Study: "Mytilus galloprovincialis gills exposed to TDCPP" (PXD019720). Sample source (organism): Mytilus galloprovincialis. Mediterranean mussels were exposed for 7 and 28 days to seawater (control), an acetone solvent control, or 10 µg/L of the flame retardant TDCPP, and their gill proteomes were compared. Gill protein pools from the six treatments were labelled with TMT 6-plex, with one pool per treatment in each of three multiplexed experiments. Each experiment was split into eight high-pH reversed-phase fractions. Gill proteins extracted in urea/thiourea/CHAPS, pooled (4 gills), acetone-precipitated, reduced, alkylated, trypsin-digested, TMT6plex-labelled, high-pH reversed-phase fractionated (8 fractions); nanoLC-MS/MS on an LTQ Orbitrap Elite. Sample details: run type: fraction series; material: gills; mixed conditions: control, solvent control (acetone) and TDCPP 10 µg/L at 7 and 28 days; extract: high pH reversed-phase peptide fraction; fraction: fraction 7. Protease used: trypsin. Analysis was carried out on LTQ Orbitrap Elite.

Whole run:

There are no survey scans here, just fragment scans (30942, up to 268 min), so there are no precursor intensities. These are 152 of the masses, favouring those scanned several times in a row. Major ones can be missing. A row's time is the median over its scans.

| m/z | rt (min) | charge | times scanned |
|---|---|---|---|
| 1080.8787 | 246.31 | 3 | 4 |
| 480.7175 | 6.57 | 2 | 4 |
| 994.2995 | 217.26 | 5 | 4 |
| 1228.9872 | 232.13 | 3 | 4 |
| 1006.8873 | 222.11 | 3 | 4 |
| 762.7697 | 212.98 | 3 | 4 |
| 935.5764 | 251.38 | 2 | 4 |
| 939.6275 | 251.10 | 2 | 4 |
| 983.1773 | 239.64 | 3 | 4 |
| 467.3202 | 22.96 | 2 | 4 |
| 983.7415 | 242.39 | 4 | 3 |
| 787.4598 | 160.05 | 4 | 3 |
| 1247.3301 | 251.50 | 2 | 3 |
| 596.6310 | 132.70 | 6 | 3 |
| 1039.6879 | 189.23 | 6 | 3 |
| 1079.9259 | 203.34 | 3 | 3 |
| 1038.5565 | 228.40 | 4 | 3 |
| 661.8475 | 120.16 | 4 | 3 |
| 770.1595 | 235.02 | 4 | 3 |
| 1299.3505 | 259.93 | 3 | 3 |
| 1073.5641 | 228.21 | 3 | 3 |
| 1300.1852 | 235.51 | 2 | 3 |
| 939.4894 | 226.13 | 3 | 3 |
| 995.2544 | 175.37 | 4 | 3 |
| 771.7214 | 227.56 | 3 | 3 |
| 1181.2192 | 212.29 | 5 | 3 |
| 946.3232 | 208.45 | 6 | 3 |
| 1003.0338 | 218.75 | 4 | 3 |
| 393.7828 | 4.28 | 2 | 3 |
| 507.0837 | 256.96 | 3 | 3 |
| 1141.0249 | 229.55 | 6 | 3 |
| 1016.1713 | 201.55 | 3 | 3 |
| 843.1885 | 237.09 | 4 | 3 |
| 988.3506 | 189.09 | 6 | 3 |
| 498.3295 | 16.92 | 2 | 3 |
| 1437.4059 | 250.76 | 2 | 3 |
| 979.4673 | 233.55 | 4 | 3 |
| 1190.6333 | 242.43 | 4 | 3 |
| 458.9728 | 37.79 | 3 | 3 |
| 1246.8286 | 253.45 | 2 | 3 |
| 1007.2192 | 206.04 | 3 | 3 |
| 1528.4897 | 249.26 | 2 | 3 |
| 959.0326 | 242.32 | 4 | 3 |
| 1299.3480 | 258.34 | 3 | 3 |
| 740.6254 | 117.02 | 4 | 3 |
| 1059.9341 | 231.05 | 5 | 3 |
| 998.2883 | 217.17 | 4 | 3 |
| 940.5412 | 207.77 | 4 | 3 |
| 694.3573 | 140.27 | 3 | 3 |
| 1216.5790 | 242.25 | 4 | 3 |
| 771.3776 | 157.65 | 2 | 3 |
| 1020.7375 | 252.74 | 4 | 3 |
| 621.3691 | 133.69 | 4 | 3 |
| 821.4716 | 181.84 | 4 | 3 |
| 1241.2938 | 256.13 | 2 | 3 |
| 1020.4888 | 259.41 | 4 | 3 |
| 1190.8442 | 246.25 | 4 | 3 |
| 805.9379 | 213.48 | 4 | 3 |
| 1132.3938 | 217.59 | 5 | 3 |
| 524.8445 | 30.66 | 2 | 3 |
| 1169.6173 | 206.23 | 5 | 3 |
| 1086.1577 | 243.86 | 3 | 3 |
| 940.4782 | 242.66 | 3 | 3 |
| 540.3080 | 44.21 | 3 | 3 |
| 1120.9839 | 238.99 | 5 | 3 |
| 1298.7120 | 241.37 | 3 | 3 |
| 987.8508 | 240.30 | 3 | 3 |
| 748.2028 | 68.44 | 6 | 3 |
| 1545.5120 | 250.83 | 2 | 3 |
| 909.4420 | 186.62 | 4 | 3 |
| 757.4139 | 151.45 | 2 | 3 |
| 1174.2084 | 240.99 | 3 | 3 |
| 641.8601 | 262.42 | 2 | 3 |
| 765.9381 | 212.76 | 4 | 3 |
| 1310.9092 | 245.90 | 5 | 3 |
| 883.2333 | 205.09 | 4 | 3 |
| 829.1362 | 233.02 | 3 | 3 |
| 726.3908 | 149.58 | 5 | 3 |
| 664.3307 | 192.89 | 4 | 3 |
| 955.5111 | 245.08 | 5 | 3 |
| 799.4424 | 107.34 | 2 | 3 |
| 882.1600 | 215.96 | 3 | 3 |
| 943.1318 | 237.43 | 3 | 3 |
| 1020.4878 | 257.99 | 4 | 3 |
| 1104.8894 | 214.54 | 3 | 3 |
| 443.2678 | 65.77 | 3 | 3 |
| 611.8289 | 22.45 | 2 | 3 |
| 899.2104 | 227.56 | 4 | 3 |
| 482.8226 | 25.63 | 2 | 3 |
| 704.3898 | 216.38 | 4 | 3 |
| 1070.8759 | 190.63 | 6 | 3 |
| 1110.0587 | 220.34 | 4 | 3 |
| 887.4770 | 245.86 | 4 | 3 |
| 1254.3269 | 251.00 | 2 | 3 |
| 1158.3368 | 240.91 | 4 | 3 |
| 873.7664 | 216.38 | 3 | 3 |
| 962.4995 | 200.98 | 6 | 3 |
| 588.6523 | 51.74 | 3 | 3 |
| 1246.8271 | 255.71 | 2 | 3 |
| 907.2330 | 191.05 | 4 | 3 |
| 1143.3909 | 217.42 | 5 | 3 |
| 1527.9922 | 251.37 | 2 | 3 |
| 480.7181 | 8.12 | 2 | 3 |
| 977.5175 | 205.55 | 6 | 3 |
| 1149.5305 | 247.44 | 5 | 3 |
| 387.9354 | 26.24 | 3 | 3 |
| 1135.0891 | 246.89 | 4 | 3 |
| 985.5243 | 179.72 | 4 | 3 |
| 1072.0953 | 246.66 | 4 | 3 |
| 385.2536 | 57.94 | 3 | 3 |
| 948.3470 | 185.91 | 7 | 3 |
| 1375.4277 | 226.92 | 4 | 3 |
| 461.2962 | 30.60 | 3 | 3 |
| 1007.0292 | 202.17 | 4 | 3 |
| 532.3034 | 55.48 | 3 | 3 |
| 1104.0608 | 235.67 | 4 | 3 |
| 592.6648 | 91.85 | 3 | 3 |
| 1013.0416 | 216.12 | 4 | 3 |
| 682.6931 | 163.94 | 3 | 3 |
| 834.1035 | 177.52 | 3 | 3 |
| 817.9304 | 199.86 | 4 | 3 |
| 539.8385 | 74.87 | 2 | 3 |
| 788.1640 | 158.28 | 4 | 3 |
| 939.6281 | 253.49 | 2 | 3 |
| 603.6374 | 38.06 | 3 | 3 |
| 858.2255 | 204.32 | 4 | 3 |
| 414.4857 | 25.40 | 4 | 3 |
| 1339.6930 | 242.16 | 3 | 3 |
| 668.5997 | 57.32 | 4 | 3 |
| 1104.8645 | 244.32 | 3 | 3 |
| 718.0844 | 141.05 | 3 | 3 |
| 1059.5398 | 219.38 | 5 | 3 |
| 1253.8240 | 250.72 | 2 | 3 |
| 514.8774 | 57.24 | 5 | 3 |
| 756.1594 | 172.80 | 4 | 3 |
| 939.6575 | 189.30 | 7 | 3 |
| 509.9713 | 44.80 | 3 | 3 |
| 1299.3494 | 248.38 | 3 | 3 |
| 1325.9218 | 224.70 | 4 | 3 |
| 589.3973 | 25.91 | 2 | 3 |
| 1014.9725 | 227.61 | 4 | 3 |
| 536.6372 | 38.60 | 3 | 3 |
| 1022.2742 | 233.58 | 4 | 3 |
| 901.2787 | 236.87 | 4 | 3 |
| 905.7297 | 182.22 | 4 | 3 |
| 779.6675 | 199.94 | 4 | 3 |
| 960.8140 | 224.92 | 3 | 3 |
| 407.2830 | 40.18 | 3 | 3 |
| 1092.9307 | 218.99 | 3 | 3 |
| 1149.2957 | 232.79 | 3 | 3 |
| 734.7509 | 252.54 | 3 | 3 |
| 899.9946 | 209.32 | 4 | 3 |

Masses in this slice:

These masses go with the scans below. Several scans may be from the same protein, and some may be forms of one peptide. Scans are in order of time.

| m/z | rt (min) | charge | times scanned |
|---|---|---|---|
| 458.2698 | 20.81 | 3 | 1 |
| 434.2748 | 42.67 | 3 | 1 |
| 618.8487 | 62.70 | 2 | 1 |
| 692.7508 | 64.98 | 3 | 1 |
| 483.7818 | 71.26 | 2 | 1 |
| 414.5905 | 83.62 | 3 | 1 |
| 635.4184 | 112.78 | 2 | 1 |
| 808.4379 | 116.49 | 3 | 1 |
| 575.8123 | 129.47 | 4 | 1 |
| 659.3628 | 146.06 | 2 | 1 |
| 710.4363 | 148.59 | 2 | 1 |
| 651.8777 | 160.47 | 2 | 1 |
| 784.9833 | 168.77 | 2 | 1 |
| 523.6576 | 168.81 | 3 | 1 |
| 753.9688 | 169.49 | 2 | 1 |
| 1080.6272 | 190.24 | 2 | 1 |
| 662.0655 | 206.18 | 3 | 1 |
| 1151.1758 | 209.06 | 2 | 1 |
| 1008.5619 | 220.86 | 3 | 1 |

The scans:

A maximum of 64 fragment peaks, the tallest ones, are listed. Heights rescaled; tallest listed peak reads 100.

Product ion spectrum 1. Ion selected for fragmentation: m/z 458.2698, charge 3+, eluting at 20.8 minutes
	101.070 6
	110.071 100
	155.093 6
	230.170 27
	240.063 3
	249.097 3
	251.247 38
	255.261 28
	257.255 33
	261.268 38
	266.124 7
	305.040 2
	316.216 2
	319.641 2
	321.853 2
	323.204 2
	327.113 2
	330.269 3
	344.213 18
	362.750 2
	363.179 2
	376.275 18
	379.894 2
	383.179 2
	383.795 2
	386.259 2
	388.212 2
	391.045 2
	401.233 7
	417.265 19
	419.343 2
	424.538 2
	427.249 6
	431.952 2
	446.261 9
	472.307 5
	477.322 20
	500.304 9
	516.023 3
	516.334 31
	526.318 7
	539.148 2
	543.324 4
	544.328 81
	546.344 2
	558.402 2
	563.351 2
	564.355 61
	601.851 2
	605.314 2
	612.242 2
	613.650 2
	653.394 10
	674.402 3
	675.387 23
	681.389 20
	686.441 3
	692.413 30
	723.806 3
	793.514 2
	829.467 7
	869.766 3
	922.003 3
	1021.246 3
Assigned peaks: 101.070 -> imm(Q), 110.071 -> imm(H), 230.170 -> intact tag, 266.124 -> internal-HQ, 316.216 -> a(1), 344.213 -> b(1), 376.275 -> y(1), 417.265 -> a(2), 427.249 -> b(2)-H2O, 477.322 -> y(2), 516.334 -> a(3), 526.318 -> b(3)-H2O, 544.328 -> b(3), 546.344 -> y(3)-H2O, 564.355 -> y(3), 653.394 -> a(4), 674.402 -> y(4)-H2O, 675.387 -> y(4)-NH3, 681.389 -> b(4), 692.413 -> y(4), 829.467 -> y(5)
Top candidate: [+229.1629]-NTVHQSTK[+229.1629] (high, 99%)
Protein: A-kinase anchor protein 2 C-terminal domain-containing protein (MGAL_10B064131, A0A8B6H5M6)

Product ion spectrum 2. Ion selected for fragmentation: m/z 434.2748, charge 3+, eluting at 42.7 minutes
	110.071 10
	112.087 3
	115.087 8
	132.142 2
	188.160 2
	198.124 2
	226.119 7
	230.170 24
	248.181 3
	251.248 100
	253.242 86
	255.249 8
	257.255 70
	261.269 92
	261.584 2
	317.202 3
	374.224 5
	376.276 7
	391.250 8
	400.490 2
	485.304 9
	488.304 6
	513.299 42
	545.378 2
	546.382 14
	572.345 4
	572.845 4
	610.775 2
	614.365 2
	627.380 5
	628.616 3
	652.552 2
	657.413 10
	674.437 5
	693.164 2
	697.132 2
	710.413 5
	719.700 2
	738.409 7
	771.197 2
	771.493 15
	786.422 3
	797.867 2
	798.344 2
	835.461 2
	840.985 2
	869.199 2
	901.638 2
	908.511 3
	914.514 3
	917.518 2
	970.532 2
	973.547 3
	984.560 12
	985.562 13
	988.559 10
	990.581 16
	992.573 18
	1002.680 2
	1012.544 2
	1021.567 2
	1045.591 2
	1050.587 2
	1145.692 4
Assigned peaks: 112.087 -> imm(R-NH3), 230.170 -> intact tag, 317.202 -> b(1), 374.224 -> b(2), 376.276 -> y(1), 513.299 -> b(3)-NH3, 546.382 -> y(3), 627.380 -> b(4), 657.413 -> y(4)-NH3, 674.437 -> y(4), 738.409 -> b(5)-NH3, 771.493 -> y(5), 908.511 -> b(7)-NH3
Top candidate: [+229.1629]-SGRPQLGK[+229.1629] (fairly high, 95%)
Protein: Major vault protein (MGAL_10B015705, A0A8B6H5L2)

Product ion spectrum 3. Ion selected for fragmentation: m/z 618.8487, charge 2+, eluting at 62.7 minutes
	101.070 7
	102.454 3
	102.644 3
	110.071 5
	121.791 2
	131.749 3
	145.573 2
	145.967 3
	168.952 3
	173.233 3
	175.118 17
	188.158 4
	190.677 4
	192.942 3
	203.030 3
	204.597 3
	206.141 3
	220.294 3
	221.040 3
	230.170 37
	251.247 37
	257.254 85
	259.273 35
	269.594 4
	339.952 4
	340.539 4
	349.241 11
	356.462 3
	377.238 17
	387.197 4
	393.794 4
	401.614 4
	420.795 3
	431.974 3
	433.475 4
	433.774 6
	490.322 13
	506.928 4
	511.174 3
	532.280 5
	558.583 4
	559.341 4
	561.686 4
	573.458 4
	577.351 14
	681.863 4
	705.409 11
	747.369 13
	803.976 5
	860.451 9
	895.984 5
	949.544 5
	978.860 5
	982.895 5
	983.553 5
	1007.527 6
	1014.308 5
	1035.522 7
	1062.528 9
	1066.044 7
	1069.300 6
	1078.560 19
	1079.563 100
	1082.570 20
Assigned peaks: 101.070 -> imm(Q), 175.118 -> y(1), 230.170 -> intact tag, 349.241 -> a(1), 377.238 -> b(1), 387.197 -> y(3)-NH3, 490.322 -> b(2), 532.280 -> y(4), 559.341 -> b(3)-H2O, 577.351 -> b(3), 705.409 -> b(4), 747.369 -> y(6), 860.451 -> y(7)
Top candidate: [+229.1629]-FISQQTQR (fairly high, 95%)
Protein: 5'-nucleotidase domain-containing protein 1 (MGAL_10B008132, A0A8B6G0B0)

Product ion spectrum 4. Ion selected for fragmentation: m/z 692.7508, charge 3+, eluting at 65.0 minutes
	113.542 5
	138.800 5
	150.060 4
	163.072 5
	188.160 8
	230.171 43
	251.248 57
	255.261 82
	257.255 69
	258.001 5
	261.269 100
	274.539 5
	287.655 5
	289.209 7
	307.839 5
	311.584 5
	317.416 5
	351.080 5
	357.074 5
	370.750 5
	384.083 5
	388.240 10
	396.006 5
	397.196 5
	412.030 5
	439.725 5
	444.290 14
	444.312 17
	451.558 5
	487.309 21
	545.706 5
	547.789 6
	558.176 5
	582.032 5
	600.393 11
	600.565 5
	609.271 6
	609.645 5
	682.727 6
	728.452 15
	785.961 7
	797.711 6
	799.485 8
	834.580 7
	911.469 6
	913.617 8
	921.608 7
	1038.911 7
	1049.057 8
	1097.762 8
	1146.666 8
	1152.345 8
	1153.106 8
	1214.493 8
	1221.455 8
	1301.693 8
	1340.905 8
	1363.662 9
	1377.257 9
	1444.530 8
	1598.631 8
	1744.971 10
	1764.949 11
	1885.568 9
Assigned peaks: 230.171 -> intact tag, 289.209 -> a(1), 388.240 -> b(2), 487.309 -> b(3), 600.393 -> b(4), 728.452 -> b(5), 799.485 -> b(6), 834.580 -> y(3), 921.608 -> y(4)
Top candidate: [+229.1629]-SAVLQANQNSTK[+229.1629]K[+229.1629] (fairly high, 90%)
Protein: Transglutaminase 1 (MGAL_10B017019, A0A8B6CJ09)

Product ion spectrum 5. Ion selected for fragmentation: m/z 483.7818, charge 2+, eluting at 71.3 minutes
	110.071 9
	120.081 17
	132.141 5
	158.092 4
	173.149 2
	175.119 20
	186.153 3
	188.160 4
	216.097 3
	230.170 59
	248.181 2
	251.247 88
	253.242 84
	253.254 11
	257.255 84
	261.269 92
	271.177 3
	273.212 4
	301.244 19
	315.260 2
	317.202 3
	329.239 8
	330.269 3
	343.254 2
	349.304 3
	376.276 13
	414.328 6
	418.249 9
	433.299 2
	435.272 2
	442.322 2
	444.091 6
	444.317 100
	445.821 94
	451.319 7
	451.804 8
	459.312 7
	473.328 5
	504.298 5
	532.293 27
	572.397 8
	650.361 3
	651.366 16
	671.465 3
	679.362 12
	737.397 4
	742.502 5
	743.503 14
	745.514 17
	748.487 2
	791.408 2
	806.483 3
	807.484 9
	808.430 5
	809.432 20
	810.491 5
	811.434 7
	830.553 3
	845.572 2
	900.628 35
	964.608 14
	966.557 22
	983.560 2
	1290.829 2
Assigned peaks: 120.081 -> imm(F), 158.092 -> y(1)-NH3, 175.119 -> y(1), 230.170 -> intact tag, 271.177 -> y(2)-NH3, 317.202 -> b(1), 418.249 -> b(2), 435.272 -> y(3), 504.298 -> a(4), 532.293 -> b(4), 650.361 -> y(6), 651.366 -> a(5), 679.362 -> b(5), 966.557 -> precursor
Top candidate: [+229.1629]-STGGFLR (low, 55%)
Protein: SAP domain-containing protein (MGAL_10B080126, A0A8B6GTQ3), if the peptide is right

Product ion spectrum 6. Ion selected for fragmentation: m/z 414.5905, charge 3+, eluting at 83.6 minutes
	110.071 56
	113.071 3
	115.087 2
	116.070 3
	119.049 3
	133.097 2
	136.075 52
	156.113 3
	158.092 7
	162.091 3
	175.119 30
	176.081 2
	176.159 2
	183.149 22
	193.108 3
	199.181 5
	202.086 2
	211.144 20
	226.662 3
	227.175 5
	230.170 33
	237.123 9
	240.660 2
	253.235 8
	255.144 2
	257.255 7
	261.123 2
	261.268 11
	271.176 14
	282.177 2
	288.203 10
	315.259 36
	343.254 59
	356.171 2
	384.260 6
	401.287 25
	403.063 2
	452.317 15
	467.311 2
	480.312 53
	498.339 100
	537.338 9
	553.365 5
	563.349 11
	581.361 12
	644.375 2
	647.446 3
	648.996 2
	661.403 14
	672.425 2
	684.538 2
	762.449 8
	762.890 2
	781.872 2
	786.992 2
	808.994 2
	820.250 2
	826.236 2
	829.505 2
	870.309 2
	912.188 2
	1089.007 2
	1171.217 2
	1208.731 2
Assigned peaks: 110.071 -> imm(H), 136.075 -> imm(Y), 158.092 -> y(1)-NH3, 175.119 -> y(1), 183.149 -> internal-PL-CO, 199.181 -> internal-LI-CO, 211.144 -> internal-PL, 227.175 -> internal-LI, 230.170 -> intact tag, 240.660 -> b(2)^2, 261.123 -> internal-YP, 271.176 -> y(2)-NH3, 282.177 -> b(3)-H2O^2, 288.203 -> y(2), 315.259 -> a(1), 343.254 -> b(1), 384.260 -> y(3)-NH3, 401.287 -> y(3), 452.317 -> a(2), 480.312 -> b(2), 498.339 -> y(4), 553.365 -> a(3), 563.349 -> b(3)-H2O, 581.361 -> b(3), 644.375 -> y(5)-NH3, 661.403 -> y(5), 762.449 -> y(6)
Top candidate: [+229.1629]-IHTYPLIR (high, 99%)
Protein: Dynein light chain (MGAL_10B041678, A0A8B6BWM0)

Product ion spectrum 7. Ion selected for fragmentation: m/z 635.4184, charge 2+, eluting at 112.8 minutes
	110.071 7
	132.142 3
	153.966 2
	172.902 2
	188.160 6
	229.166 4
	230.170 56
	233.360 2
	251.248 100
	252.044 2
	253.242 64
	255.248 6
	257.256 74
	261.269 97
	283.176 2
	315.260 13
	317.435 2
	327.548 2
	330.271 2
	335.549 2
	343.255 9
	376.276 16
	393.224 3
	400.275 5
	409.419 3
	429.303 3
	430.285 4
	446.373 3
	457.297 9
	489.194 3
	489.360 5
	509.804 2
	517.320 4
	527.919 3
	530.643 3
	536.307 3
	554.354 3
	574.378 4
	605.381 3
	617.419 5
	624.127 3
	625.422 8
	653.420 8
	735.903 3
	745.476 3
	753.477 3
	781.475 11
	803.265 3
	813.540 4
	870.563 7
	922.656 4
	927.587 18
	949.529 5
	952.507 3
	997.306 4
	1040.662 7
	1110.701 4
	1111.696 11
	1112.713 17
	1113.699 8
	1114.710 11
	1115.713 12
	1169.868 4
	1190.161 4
Assigned peaks: 230.170 -> intact tag, 315.260 -> a(1), 343.255 -> b(1), 376.276 -> y(1), 400.275 -> b(2), 429.303 -> a(3), 457.297 -> b(3), 489.360 -> y(2), 554.354 -> b(4), 617.419 -> y(3), 625.422 -> a(5), 653.420 -> b(5), 753.477 -> a(6), 781.475 -> b(6), 813.540 -> y(5), 870.563 -> y(6), 927.587 -> y(7)
Top candidate: [+229.1629]-LGGPVQLK[+229.1629] (high, 99%)
Protein: Synaptotagmin-like mitochondrial and lipid-binding domain-containing protein (MGAL_10B032649, A0A8B6E906)

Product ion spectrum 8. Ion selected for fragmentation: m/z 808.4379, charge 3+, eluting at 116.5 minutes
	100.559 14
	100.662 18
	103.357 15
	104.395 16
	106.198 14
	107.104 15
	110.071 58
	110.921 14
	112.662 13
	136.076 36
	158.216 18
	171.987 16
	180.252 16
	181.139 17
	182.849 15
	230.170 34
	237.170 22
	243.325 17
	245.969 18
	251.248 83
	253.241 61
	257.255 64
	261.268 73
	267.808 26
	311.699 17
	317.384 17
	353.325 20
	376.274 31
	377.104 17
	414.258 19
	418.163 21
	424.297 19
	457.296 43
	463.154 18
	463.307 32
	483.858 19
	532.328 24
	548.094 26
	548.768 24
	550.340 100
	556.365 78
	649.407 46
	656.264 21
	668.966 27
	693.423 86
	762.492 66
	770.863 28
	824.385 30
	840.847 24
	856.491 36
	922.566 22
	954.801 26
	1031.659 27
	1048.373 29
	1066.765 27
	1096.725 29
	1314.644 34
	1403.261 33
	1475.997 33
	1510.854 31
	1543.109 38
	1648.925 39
Assigned peaks: 110.071 -> imm(H), 136.076 -> imm(Y), 230.170 -> intact tag, 376.274 -> y(1), 457.296 -> b(2), 463.307 -> y(2), 532.328 -> y(3)-H2O, 550.340 -> y(3), 556.365 -> b(3), 649.407 -> y(4), 693.423 -> b(4), 762.492 -> y(5), 856.491 -> b(5)
Top candidate: [+229.1629]-VQVHYYEDGNVQLVSSK[+229.1629] (high, 99%)
Protein: F-actin-capping protein subunit alpha (MGAL_10B035843, A0A8B6DYJ0)

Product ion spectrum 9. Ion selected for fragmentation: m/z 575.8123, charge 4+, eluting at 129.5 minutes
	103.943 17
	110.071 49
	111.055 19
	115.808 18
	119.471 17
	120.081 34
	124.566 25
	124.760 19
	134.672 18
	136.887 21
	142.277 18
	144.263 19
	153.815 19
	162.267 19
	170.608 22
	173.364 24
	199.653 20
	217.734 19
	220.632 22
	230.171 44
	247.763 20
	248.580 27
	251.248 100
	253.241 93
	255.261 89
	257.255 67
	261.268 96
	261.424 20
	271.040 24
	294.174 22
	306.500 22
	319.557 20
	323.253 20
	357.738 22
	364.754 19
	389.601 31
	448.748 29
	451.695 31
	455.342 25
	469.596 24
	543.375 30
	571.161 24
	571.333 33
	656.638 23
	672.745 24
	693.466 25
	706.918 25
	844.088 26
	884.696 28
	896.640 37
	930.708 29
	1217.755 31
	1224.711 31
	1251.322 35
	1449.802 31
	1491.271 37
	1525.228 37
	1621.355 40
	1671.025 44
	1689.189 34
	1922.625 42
Assigned peaks: no assignments
Top candidate: no peptide assigned

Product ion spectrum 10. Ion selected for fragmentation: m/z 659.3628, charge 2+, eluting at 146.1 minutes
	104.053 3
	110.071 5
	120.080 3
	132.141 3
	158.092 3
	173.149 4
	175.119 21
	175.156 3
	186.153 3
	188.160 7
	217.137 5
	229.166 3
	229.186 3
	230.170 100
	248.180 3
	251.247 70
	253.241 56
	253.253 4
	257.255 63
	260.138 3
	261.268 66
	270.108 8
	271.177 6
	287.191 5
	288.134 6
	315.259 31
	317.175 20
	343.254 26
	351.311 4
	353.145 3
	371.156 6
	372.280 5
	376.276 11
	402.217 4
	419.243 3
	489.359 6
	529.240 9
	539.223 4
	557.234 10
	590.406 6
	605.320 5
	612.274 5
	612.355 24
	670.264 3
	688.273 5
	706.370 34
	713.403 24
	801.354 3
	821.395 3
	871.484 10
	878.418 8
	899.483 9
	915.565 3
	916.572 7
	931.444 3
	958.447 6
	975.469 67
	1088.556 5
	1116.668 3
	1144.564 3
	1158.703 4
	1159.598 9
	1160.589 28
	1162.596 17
Assigned peaks: 104.053 -> imm(M), 158.092 -> y(1)-NH3, 175.119 -> y(1), 230.170 -> intact tag, 270.108 -> internal-PGD, 271.177 -> y(2)-NH3, 315.259 -> a(1), 343.254 -> b(1), 371.156 -> internal-PGDT, 402.217 -> y(3)-NH3, 419.243 -> y(3), 557.234 -> internal-PGDTW, 605.320 -> y(4), 612.355 -> b(4), 688.273 -> internal-PGDTWM, 706.370 -> y(5), 713.403 -> b(5), 821.395 -> y(6), 871.484 -> a(6), 878.418 -> y(7), 899.483 -> b(6), 958.447 -> y(8)-NH3, 975.469 -> y(8)
Top candidate: [+229.1629]-LPGDTWMIR (high, 99%)
Protein: Major vault protein (MGAL_10B015705, A0A8B6H5L2)

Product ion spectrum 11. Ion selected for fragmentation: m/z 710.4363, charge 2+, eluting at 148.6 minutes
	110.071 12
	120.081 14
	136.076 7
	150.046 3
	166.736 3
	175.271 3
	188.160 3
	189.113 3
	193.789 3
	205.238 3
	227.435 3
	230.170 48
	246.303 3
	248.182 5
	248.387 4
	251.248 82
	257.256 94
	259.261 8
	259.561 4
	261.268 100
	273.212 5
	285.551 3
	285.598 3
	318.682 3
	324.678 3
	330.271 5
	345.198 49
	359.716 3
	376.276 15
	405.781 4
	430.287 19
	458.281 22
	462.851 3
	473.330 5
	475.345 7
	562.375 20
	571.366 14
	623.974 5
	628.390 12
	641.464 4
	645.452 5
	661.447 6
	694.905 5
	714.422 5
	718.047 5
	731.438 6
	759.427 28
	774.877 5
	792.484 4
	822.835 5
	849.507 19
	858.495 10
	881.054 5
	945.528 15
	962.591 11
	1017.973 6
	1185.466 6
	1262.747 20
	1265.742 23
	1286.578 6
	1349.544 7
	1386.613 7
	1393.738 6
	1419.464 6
Assigned peaks: 230.170 -> intact tag, 345.198 -> b(1), 376.276 -> y(1), 430.287 -> a(2), 458.281 -> b(2), 475.345 -> y(2), 562.375 -> y(3), 571.366 -> b(3), 628.390 -> b(4), 661.447 -> y(4), 731.438 -> a(5), 759.427 -> b(5), 792.484 -> y(5), 849.507 -> y(6), 858.495 -> b(6), 945.528 -> b(7), 962.591 -> y(7)
Top candidate: [+229.1629]-DIIGMVSVK[+229.1629] (high, 99%)
Protein: Transglutaminase C-terminal domain-containing protein (MGAL_10B033971, A0A8B6FG43)

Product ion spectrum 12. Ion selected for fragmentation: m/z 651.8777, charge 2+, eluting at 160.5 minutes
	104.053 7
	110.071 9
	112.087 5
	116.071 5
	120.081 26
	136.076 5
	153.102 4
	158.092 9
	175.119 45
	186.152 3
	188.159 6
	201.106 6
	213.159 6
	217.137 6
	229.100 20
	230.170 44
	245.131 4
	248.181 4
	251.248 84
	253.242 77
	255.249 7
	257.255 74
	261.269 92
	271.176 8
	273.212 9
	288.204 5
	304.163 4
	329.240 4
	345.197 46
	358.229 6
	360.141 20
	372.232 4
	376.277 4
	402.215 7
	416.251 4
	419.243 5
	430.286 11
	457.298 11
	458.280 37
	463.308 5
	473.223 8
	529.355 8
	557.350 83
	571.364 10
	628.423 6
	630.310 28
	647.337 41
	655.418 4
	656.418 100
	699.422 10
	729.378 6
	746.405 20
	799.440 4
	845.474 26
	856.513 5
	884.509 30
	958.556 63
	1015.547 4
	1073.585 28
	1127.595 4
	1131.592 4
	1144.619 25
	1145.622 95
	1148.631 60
Assigned peaks: 104.053 -> imm(M), 112.087 -> imm(R-NH3), 158.092 -> y(1)-NH3, 175.119 -> y(1), 201.106 -> internal-PM-CO, 213.159 -> internal-IV, 217.137 -> internal-ML-CO, 229.100 -> internal-PM, 230.170 -> intact tag, 245.131 -> internal-ML, 271.176 -> y(2)-NH3, 288.204 -> y(2), 345.197 -> b(1), 360.141 -> internal-PMM, 402.215 -> y(3)-NH3, 419.243 -> y(3), 430.286 -> a(2), 458.280 -> b(2), 473.223 -> internal-PMML, 529.355 -> a(3), 557.350 -> b(3), 628.423 -> a(4), 630.310 -> y(5)-NH3, 647.337 -> y(5), 656.418 -> b(4), 729.378 -> y(6)-NH3, 746.405 -> y(6), 845.474 -> y(7), 856.513 -> a(6), 884.509 -> b(6), 958.556 -> y(8), 1015.547 -> b(7)
Top candidate: [+229.1629]-DIVVPMMLR (high, 99%)
Protein: Selenide, water dikinase (MGAL_10B046055, A0A8B6EP28)

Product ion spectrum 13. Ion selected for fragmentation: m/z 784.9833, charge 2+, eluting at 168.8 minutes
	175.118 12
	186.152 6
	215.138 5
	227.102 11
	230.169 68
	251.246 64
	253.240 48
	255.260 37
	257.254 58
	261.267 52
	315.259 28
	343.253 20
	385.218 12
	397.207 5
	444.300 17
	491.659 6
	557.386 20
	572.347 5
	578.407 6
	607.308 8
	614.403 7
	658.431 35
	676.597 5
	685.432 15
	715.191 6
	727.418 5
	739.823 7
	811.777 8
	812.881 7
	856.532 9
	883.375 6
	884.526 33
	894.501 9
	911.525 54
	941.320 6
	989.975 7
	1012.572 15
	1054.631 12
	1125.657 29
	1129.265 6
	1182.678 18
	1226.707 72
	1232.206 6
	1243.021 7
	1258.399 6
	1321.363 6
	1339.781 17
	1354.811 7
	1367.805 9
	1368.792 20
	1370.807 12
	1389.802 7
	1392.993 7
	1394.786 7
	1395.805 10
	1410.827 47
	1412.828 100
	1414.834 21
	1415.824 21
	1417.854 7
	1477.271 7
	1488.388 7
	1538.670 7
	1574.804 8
Assigned peaks: 175.118 -> y(1), 230.169 -> intact tag, 315.259 -> a(1), 343.253 -> b(1), 385.218 -> y(3)-NH3, 397.207 -> internal-PEIG, 444.300 -> b(2), 557.386 -> b(3), 572.347 -> y(5), 658.431 -> b(4), 685.432 -> y(6), 856.532 -> a(6), 884.526 -> b(6), 894.501 -> y(8)-NH3, 911.525 -> y(8), 1012.572 -> y(9), 1054.631 -> b(8), 1125.657 -> y(10), 1226.707 -> y(11)
Top candidate: [+229.1629]-ITLTPEIGLNLR (high, 99%)
Protein: Major vault protein (MGAL_10B015705, A0A8B6H5L2)

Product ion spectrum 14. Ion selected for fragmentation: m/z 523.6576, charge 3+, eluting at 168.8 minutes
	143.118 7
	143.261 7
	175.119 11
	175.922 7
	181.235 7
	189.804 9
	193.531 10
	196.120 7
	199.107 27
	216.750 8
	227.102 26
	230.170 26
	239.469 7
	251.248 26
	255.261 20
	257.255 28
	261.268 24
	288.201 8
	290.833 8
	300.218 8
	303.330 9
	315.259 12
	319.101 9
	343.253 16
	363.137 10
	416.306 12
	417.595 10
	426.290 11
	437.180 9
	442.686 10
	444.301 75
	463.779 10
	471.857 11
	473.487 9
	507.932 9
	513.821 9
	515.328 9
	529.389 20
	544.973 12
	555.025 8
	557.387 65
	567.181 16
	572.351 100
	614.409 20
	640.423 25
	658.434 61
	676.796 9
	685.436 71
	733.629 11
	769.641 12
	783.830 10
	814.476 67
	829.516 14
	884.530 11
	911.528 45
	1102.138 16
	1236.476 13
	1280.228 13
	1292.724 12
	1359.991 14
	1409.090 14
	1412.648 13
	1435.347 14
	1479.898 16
Same neutral mass as scan 13, in a different charge state and at about the same time. Shared peaks include that scan's b(2), b(3), b(4), b(6), y(1), y(5), y(6) and y(8).
Assigned peaks: 175.119 -> y(1), 199.107 -> internal-TP, 227.102 -> internal-PE, 230.170 -> intact tag, 288.201 -> y(2), 315.259 -> a(1), 343.253 -> b(1), 416.306 -> a(2), 426.290 -> b(2)-H2O, 444.301 -> b(2), 515.328 -> y(4), 529.389 -> a(3), 557.387 -> b(3), 572.351 -> y(5), 640.423 -> b(4)-H2O, 658.434 -> b(4), 685.436 -> y(6), 814.476 -> y(7), 884.530 -> b(6), 911.528 -> y(8)
Top candidate: [+229.1629]-ITLTPEIGLNLR (high, 99%)
Protein: Major vault protein (MGAL_10B015705, A0A8B6H5L2)

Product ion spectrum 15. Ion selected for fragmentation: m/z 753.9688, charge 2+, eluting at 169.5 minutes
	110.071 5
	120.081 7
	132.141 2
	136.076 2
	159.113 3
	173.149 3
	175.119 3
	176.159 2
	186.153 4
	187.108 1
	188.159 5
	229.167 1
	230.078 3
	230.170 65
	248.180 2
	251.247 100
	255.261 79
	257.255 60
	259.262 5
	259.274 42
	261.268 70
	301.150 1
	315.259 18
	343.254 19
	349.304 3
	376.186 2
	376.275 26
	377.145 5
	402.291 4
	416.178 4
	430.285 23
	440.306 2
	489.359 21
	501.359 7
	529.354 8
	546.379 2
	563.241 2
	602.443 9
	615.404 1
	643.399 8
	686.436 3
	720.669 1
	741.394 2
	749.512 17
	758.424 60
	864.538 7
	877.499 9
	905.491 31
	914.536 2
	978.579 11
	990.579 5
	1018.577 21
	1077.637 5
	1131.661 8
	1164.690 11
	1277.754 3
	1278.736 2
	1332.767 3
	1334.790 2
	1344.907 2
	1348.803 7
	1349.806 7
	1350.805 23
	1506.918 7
Assigned peaks: 120.081 -> imm(F), 230.170 -> intact tag, 301.150 -> internal-SVN, 315.259 -> a(1), 343.254 -> b(1), 376.186 -> internal-DFI, 376.275 -> y(1), 377.145 -> internal-NDF, 402.291 -> a(2), 416.178 -> internal-SVND, 430.285 -> b(2), 489.359 -> y(2), 501.359 -> a(3), 529.354 -> b(3), 602.443 -> y(3), 615.404 -> a(4), 643.399 -> b(4), 741.394 -> b(5)-NH3, 749.512 -> y(4), 758.424 -> b(5), 864.538 -> y(5), 877.499 -> a(6), 905.491 -> b(6), 978.579 -> y(6), 990.579 -> a(7), 1018.577 -> b(7), 1131.661 -> b(8), 1164.690 -> y(8)
Top candidate: [+229.1629]-LSVNDFIIK[+229.1629] (high, 99%)
Protein: Acetyltransferase component of pyruvate dehydrogenase complex (MGAL_10B087080, A0A8B6D7A5)

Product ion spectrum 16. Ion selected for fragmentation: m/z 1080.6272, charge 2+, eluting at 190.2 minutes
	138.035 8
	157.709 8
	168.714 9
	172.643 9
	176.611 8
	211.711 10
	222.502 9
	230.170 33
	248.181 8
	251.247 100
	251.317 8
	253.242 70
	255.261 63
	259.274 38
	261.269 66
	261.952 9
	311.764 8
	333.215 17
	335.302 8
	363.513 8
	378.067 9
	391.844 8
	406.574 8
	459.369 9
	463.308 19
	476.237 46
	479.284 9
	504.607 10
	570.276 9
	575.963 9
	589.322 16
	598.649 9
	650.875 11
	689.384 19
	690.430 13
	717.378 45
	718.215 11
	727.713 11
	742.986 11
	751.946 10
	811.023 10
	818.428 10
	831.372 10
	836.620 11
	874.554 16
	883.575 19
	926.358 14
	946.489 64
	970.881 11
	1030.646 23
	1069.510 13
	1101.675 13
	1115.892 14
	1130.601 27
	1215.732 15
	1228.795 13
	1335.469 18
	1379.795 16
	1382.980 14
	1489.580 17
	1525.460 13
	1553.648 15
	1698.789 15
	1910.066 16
Assigned peaks: 230.170 -> intact tag, 333.215 -> a(1), 463.308 -> y(2), 476.237 -> b(2), 589.322 -> b(3), 689.384 -> a(4), 690.430 -> y(4), 717.378 -> b(4), 818.428 -> b(5), 874.554 -> y(6), 946.489 -> b(6), 1030.646 -> y(8), 1101.675 -> y(9), 1130.601 -> b(8)
Top candidate: [+229.1629]-MDLQTQIAGVAINLSK[+229.1629] (high, 99%)
Protein: Uncharacterized protein (MGAL_10B007265, A0A8B6CWU9)

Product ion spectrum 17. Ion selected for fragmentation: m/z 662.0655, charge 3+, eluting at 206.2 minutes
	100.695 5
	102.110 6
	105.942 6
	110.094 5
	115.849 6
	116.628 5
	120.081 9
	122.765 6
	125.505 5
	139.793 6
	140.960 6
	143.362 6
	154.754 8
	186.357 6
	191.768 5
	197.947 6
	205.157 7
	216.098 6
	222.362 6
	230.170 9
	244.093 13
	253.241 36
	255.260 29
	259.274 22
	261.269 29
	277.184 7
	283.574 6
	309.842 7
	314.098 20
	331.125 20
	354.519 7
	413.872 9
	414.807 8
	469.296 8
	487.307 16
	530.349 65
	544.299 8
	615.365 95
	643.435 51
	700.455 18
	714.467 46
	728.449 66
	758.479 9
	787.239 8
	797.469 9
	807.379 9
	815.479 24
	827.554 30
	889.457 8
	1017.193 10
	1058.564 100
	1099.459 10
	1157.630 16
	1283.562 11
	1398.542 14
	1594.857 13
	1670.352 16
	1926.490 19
Assigned peaks: 216.098 -> internal-SQ, 230.170 -> intact tag, 244.093 -> internal-QD, 331.125 -> internal-SQD, 469.296 -> b(3)-H2O, 487.307 -> b(3), 530.349 -> y(3), 615.365 -> b(4), 643.435 -> y(4), 700.455 -> a(5), 714.467 -> y(5), 728.449 -> b(5), 797.469 -> b(6)-H2O, 815.479 -> b(6), 827.554 -> y(6), 1058.564 -> b(8), 1157.630 -> b(9)
Top candidate: [+229.1629]-GLSQISQDVLALAT[-18.0106]K[+229.1629] (fairly high, 90%)
Protein: Acetyltransferase component of pyruvate dehydrogenase complex (MGAL_10B087080, A0A8B6D7A5)

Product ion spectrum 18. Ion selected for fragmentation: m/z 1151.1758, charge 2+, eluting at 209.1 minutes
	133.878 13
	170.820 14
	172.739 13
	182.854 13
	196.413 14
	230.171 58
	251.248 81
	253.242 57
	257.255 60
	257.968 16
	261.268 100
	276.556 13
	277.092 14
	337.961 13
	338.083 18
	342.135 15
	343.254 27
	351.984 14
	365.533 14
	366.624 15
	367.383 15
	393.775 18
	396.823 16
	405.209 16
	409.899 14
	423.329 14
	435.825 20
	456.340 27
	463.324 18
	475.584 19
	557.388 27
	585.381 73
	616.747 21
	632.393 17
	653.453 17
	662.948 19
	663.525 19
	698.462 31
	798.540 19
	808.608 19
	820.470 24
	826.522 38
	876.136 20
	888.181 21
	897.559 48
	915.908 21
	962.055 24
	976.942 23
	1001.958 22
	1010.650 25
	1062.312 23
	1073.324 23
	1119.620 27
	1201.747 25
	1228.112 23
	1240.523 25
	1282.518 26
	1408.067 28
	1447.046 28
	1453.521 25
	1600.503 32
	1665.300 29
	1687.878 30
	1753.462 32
Assigned peaks: 230.171 -> intact tag, 343.254 -> b(1), 456.340 -> b(2), 557.388 -> a(3), 585.381 -> b(3), 632.393 -> y(4), 698.462 -> b(4), 820.470 -> y(6), 826.522 -> b(5), 897.559 -> b(6), 1010.650 -> b(7), 1119.620 -> y(9)
Top candidate: [+229.1629]-LLELQAITAAVESTGQAK[+229.1629] (high, 99%)
Protein: Major vault protein (MGAL_10B015705, A0A8B6H5L2)

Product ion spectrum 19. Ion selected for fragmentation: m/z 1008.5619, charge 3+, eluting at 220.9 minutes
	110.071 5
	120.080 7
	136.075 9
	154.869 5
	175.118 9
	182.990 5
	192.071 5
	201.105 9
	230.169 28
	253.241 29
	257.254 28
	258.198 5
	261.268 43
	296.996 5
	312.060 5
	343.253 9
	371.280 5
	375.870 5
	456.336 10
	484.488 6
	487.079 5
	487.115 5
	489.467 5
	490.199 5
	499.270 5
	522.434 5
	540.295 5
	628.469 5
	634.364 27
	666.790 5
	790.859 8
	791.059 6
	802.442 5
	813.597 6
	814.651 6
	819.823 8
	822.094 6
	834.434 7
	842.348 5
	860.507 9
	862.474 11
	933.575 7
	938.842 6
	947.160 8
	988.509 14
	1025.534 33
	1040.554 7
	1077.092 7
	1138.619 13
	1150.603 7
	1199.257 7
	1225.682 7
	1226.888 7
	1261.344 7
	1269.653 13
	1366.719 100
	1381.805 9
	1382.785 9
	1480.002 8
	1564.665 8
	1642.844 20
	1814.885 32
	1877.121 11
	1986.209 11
Assigned peaks: 120.080 -> imm(F), 136.075 -> imm(Y), 175.118 -> y(1), 230.169 -> intact tag, 343.253 -> b(1), 456.336 -> b(2), 634.364 -> y(5), 813.597 -> b(3), 862.474 -> y(7), 1025.534 -> y(8), 1138.619 -> y(9), 1269.653 -> y(10), 1366.719 -> y(11), 1381.805 -> b(9), 1642.844 -> y(13), 1814.885 -> y(15)
Top candidate: [+229.1629]-LIK[+229.1629]PSPDGDYLPMLYIDQLAFR (high, 99%)
Protein: Lipid scramblase CLPTM1L (MGAL_10B035816, A0A8B6DUC2)

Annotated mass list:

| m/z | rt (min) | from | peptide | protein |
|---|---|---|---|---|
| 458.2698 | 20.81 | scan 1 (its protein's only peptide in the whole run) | [+229.1629]-NTVHQSTK[+229.1629] | A-kinase anchor protein 2 C-terminal domain-containing protein (A0A8B6H5M6) (rests on one peptide) |
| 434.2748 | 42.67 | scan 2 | [+229.1629]-SGRPQLGK[+229.1629] | Major vault protein (A0A8B6H5L2) |
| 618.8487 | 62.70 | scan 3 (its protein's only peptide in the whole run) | [+229.1629]-FISQQTQR | 5'-nucleotidase domain-containing protein 1 (A0A8B6G0B0) (rests on one peptide) |
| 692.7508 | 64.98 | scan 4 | [+229.1629]-SAVLQANQNSTK[+229.1629]K[+229.1629] | Transglutaminase 1 (A0A8B6CJ09) |
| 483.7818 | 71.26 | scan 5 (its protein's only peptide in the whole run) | [+229.1629]-STGGFLR (uncertain) | SAP domain-containing protein (A0A8B6GTQ3), if the peptide is right (rests on one peptide) |
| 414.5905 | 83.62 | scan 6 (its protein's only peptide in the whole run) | [+229.1629]-IHTYPLIR | Dynein light chain (A0A8B6BWM0) (rests on one peptide) |
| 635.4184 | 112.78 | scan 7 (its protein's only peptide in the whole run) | [+229.1629]-LGGPVQLK[+229.1629] | Synaptotagmin-like mitochondrial and lipid-binding domain-containing protein (A0A8B6E906) (rests on one peptide) |
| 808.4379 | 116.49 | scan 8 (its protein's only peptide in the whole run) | [+229.1629]-VQVHYYEDGNVQLVSSK[+229.1629] | F-actin-capping protein subunit alpha (A0A8B6DYJ0) (rests on one peptide) |
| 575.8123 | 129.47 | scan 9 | no label | - |
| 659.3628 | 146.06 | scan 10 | [+229.1629]-LPGDTWMIR | Major vault protein (A0A8B6H5L2) |
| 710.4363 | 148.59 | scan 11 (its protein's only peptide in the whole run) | [+229.1629]-DIIGMVSVK[+229.1629] | Transglutaminase C-terminal domain-containing protein (A0A8B6FG43) (rests on one peptide) |
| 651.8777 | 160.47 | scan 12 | [+229.1629]-DIVVPMMLR | Selenide, water dikinase (A0A8B6EP28) |
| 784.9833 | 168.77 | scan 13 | [+229.1629]-ITLTPEIGLNLR | Major vault protein (A0A8B6H5L2) |
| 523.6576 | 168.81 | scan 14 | [+229.1629]-ITLTPEIGLNLR | Major vault protein (A0A8B6H5L2) |
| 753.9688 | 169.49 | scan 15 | [+229.1629]-LSVNDFIIK[+229.1629] | Acetyltransferase component of pyruvate dehydrogenase complex (A0A8B6D7A5) |
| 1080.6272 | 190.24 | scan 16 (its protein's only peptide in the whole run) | [+229.1629]-MDLQTQIAGVAINLSK[+229.1629] | Uncharacterized protein (A0A8B6CWU9) (rests on one peptide) |
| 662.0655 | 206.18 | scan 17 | [+229.1629]-GLSQISQDVLALAT[-18.0106]K[+229.1629] | Acetyltransferase component of pyruvate dehydrogenase complex (A0A8B6D7A5) |
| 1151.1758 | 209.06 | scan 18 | [+229.1629]-LLELQAITAAVESTGQAK[+229.1629] | Major vault protein (A0A8B6H5L2) |
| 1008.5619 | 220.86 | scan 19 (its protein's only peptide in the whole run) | [+229.1629]-LIK[+229.1629]PSPDGDYLPMLYIDQLAFR | Lipid scramblase CLPTM1L (A0A8B6DUC2) (rests on one peptide) |

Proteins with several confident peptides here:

- Scans 2, 10, 13, 14 and 18: 4 peptides of Major vault protein (MGAL_10B015705, A0A8B6H5L2). These scans cover residues 54-65, 126-133, 187-195 and 535-552 of its 684 residues.
- Scans 15 and 17: 2 peptides of Acetyltransferase component of pyruvate dehydrogenase complex (MGAL_10B087080, A0A8B6D7A5). These scans cover residues 326-334 and 386-400 of its 501 residues.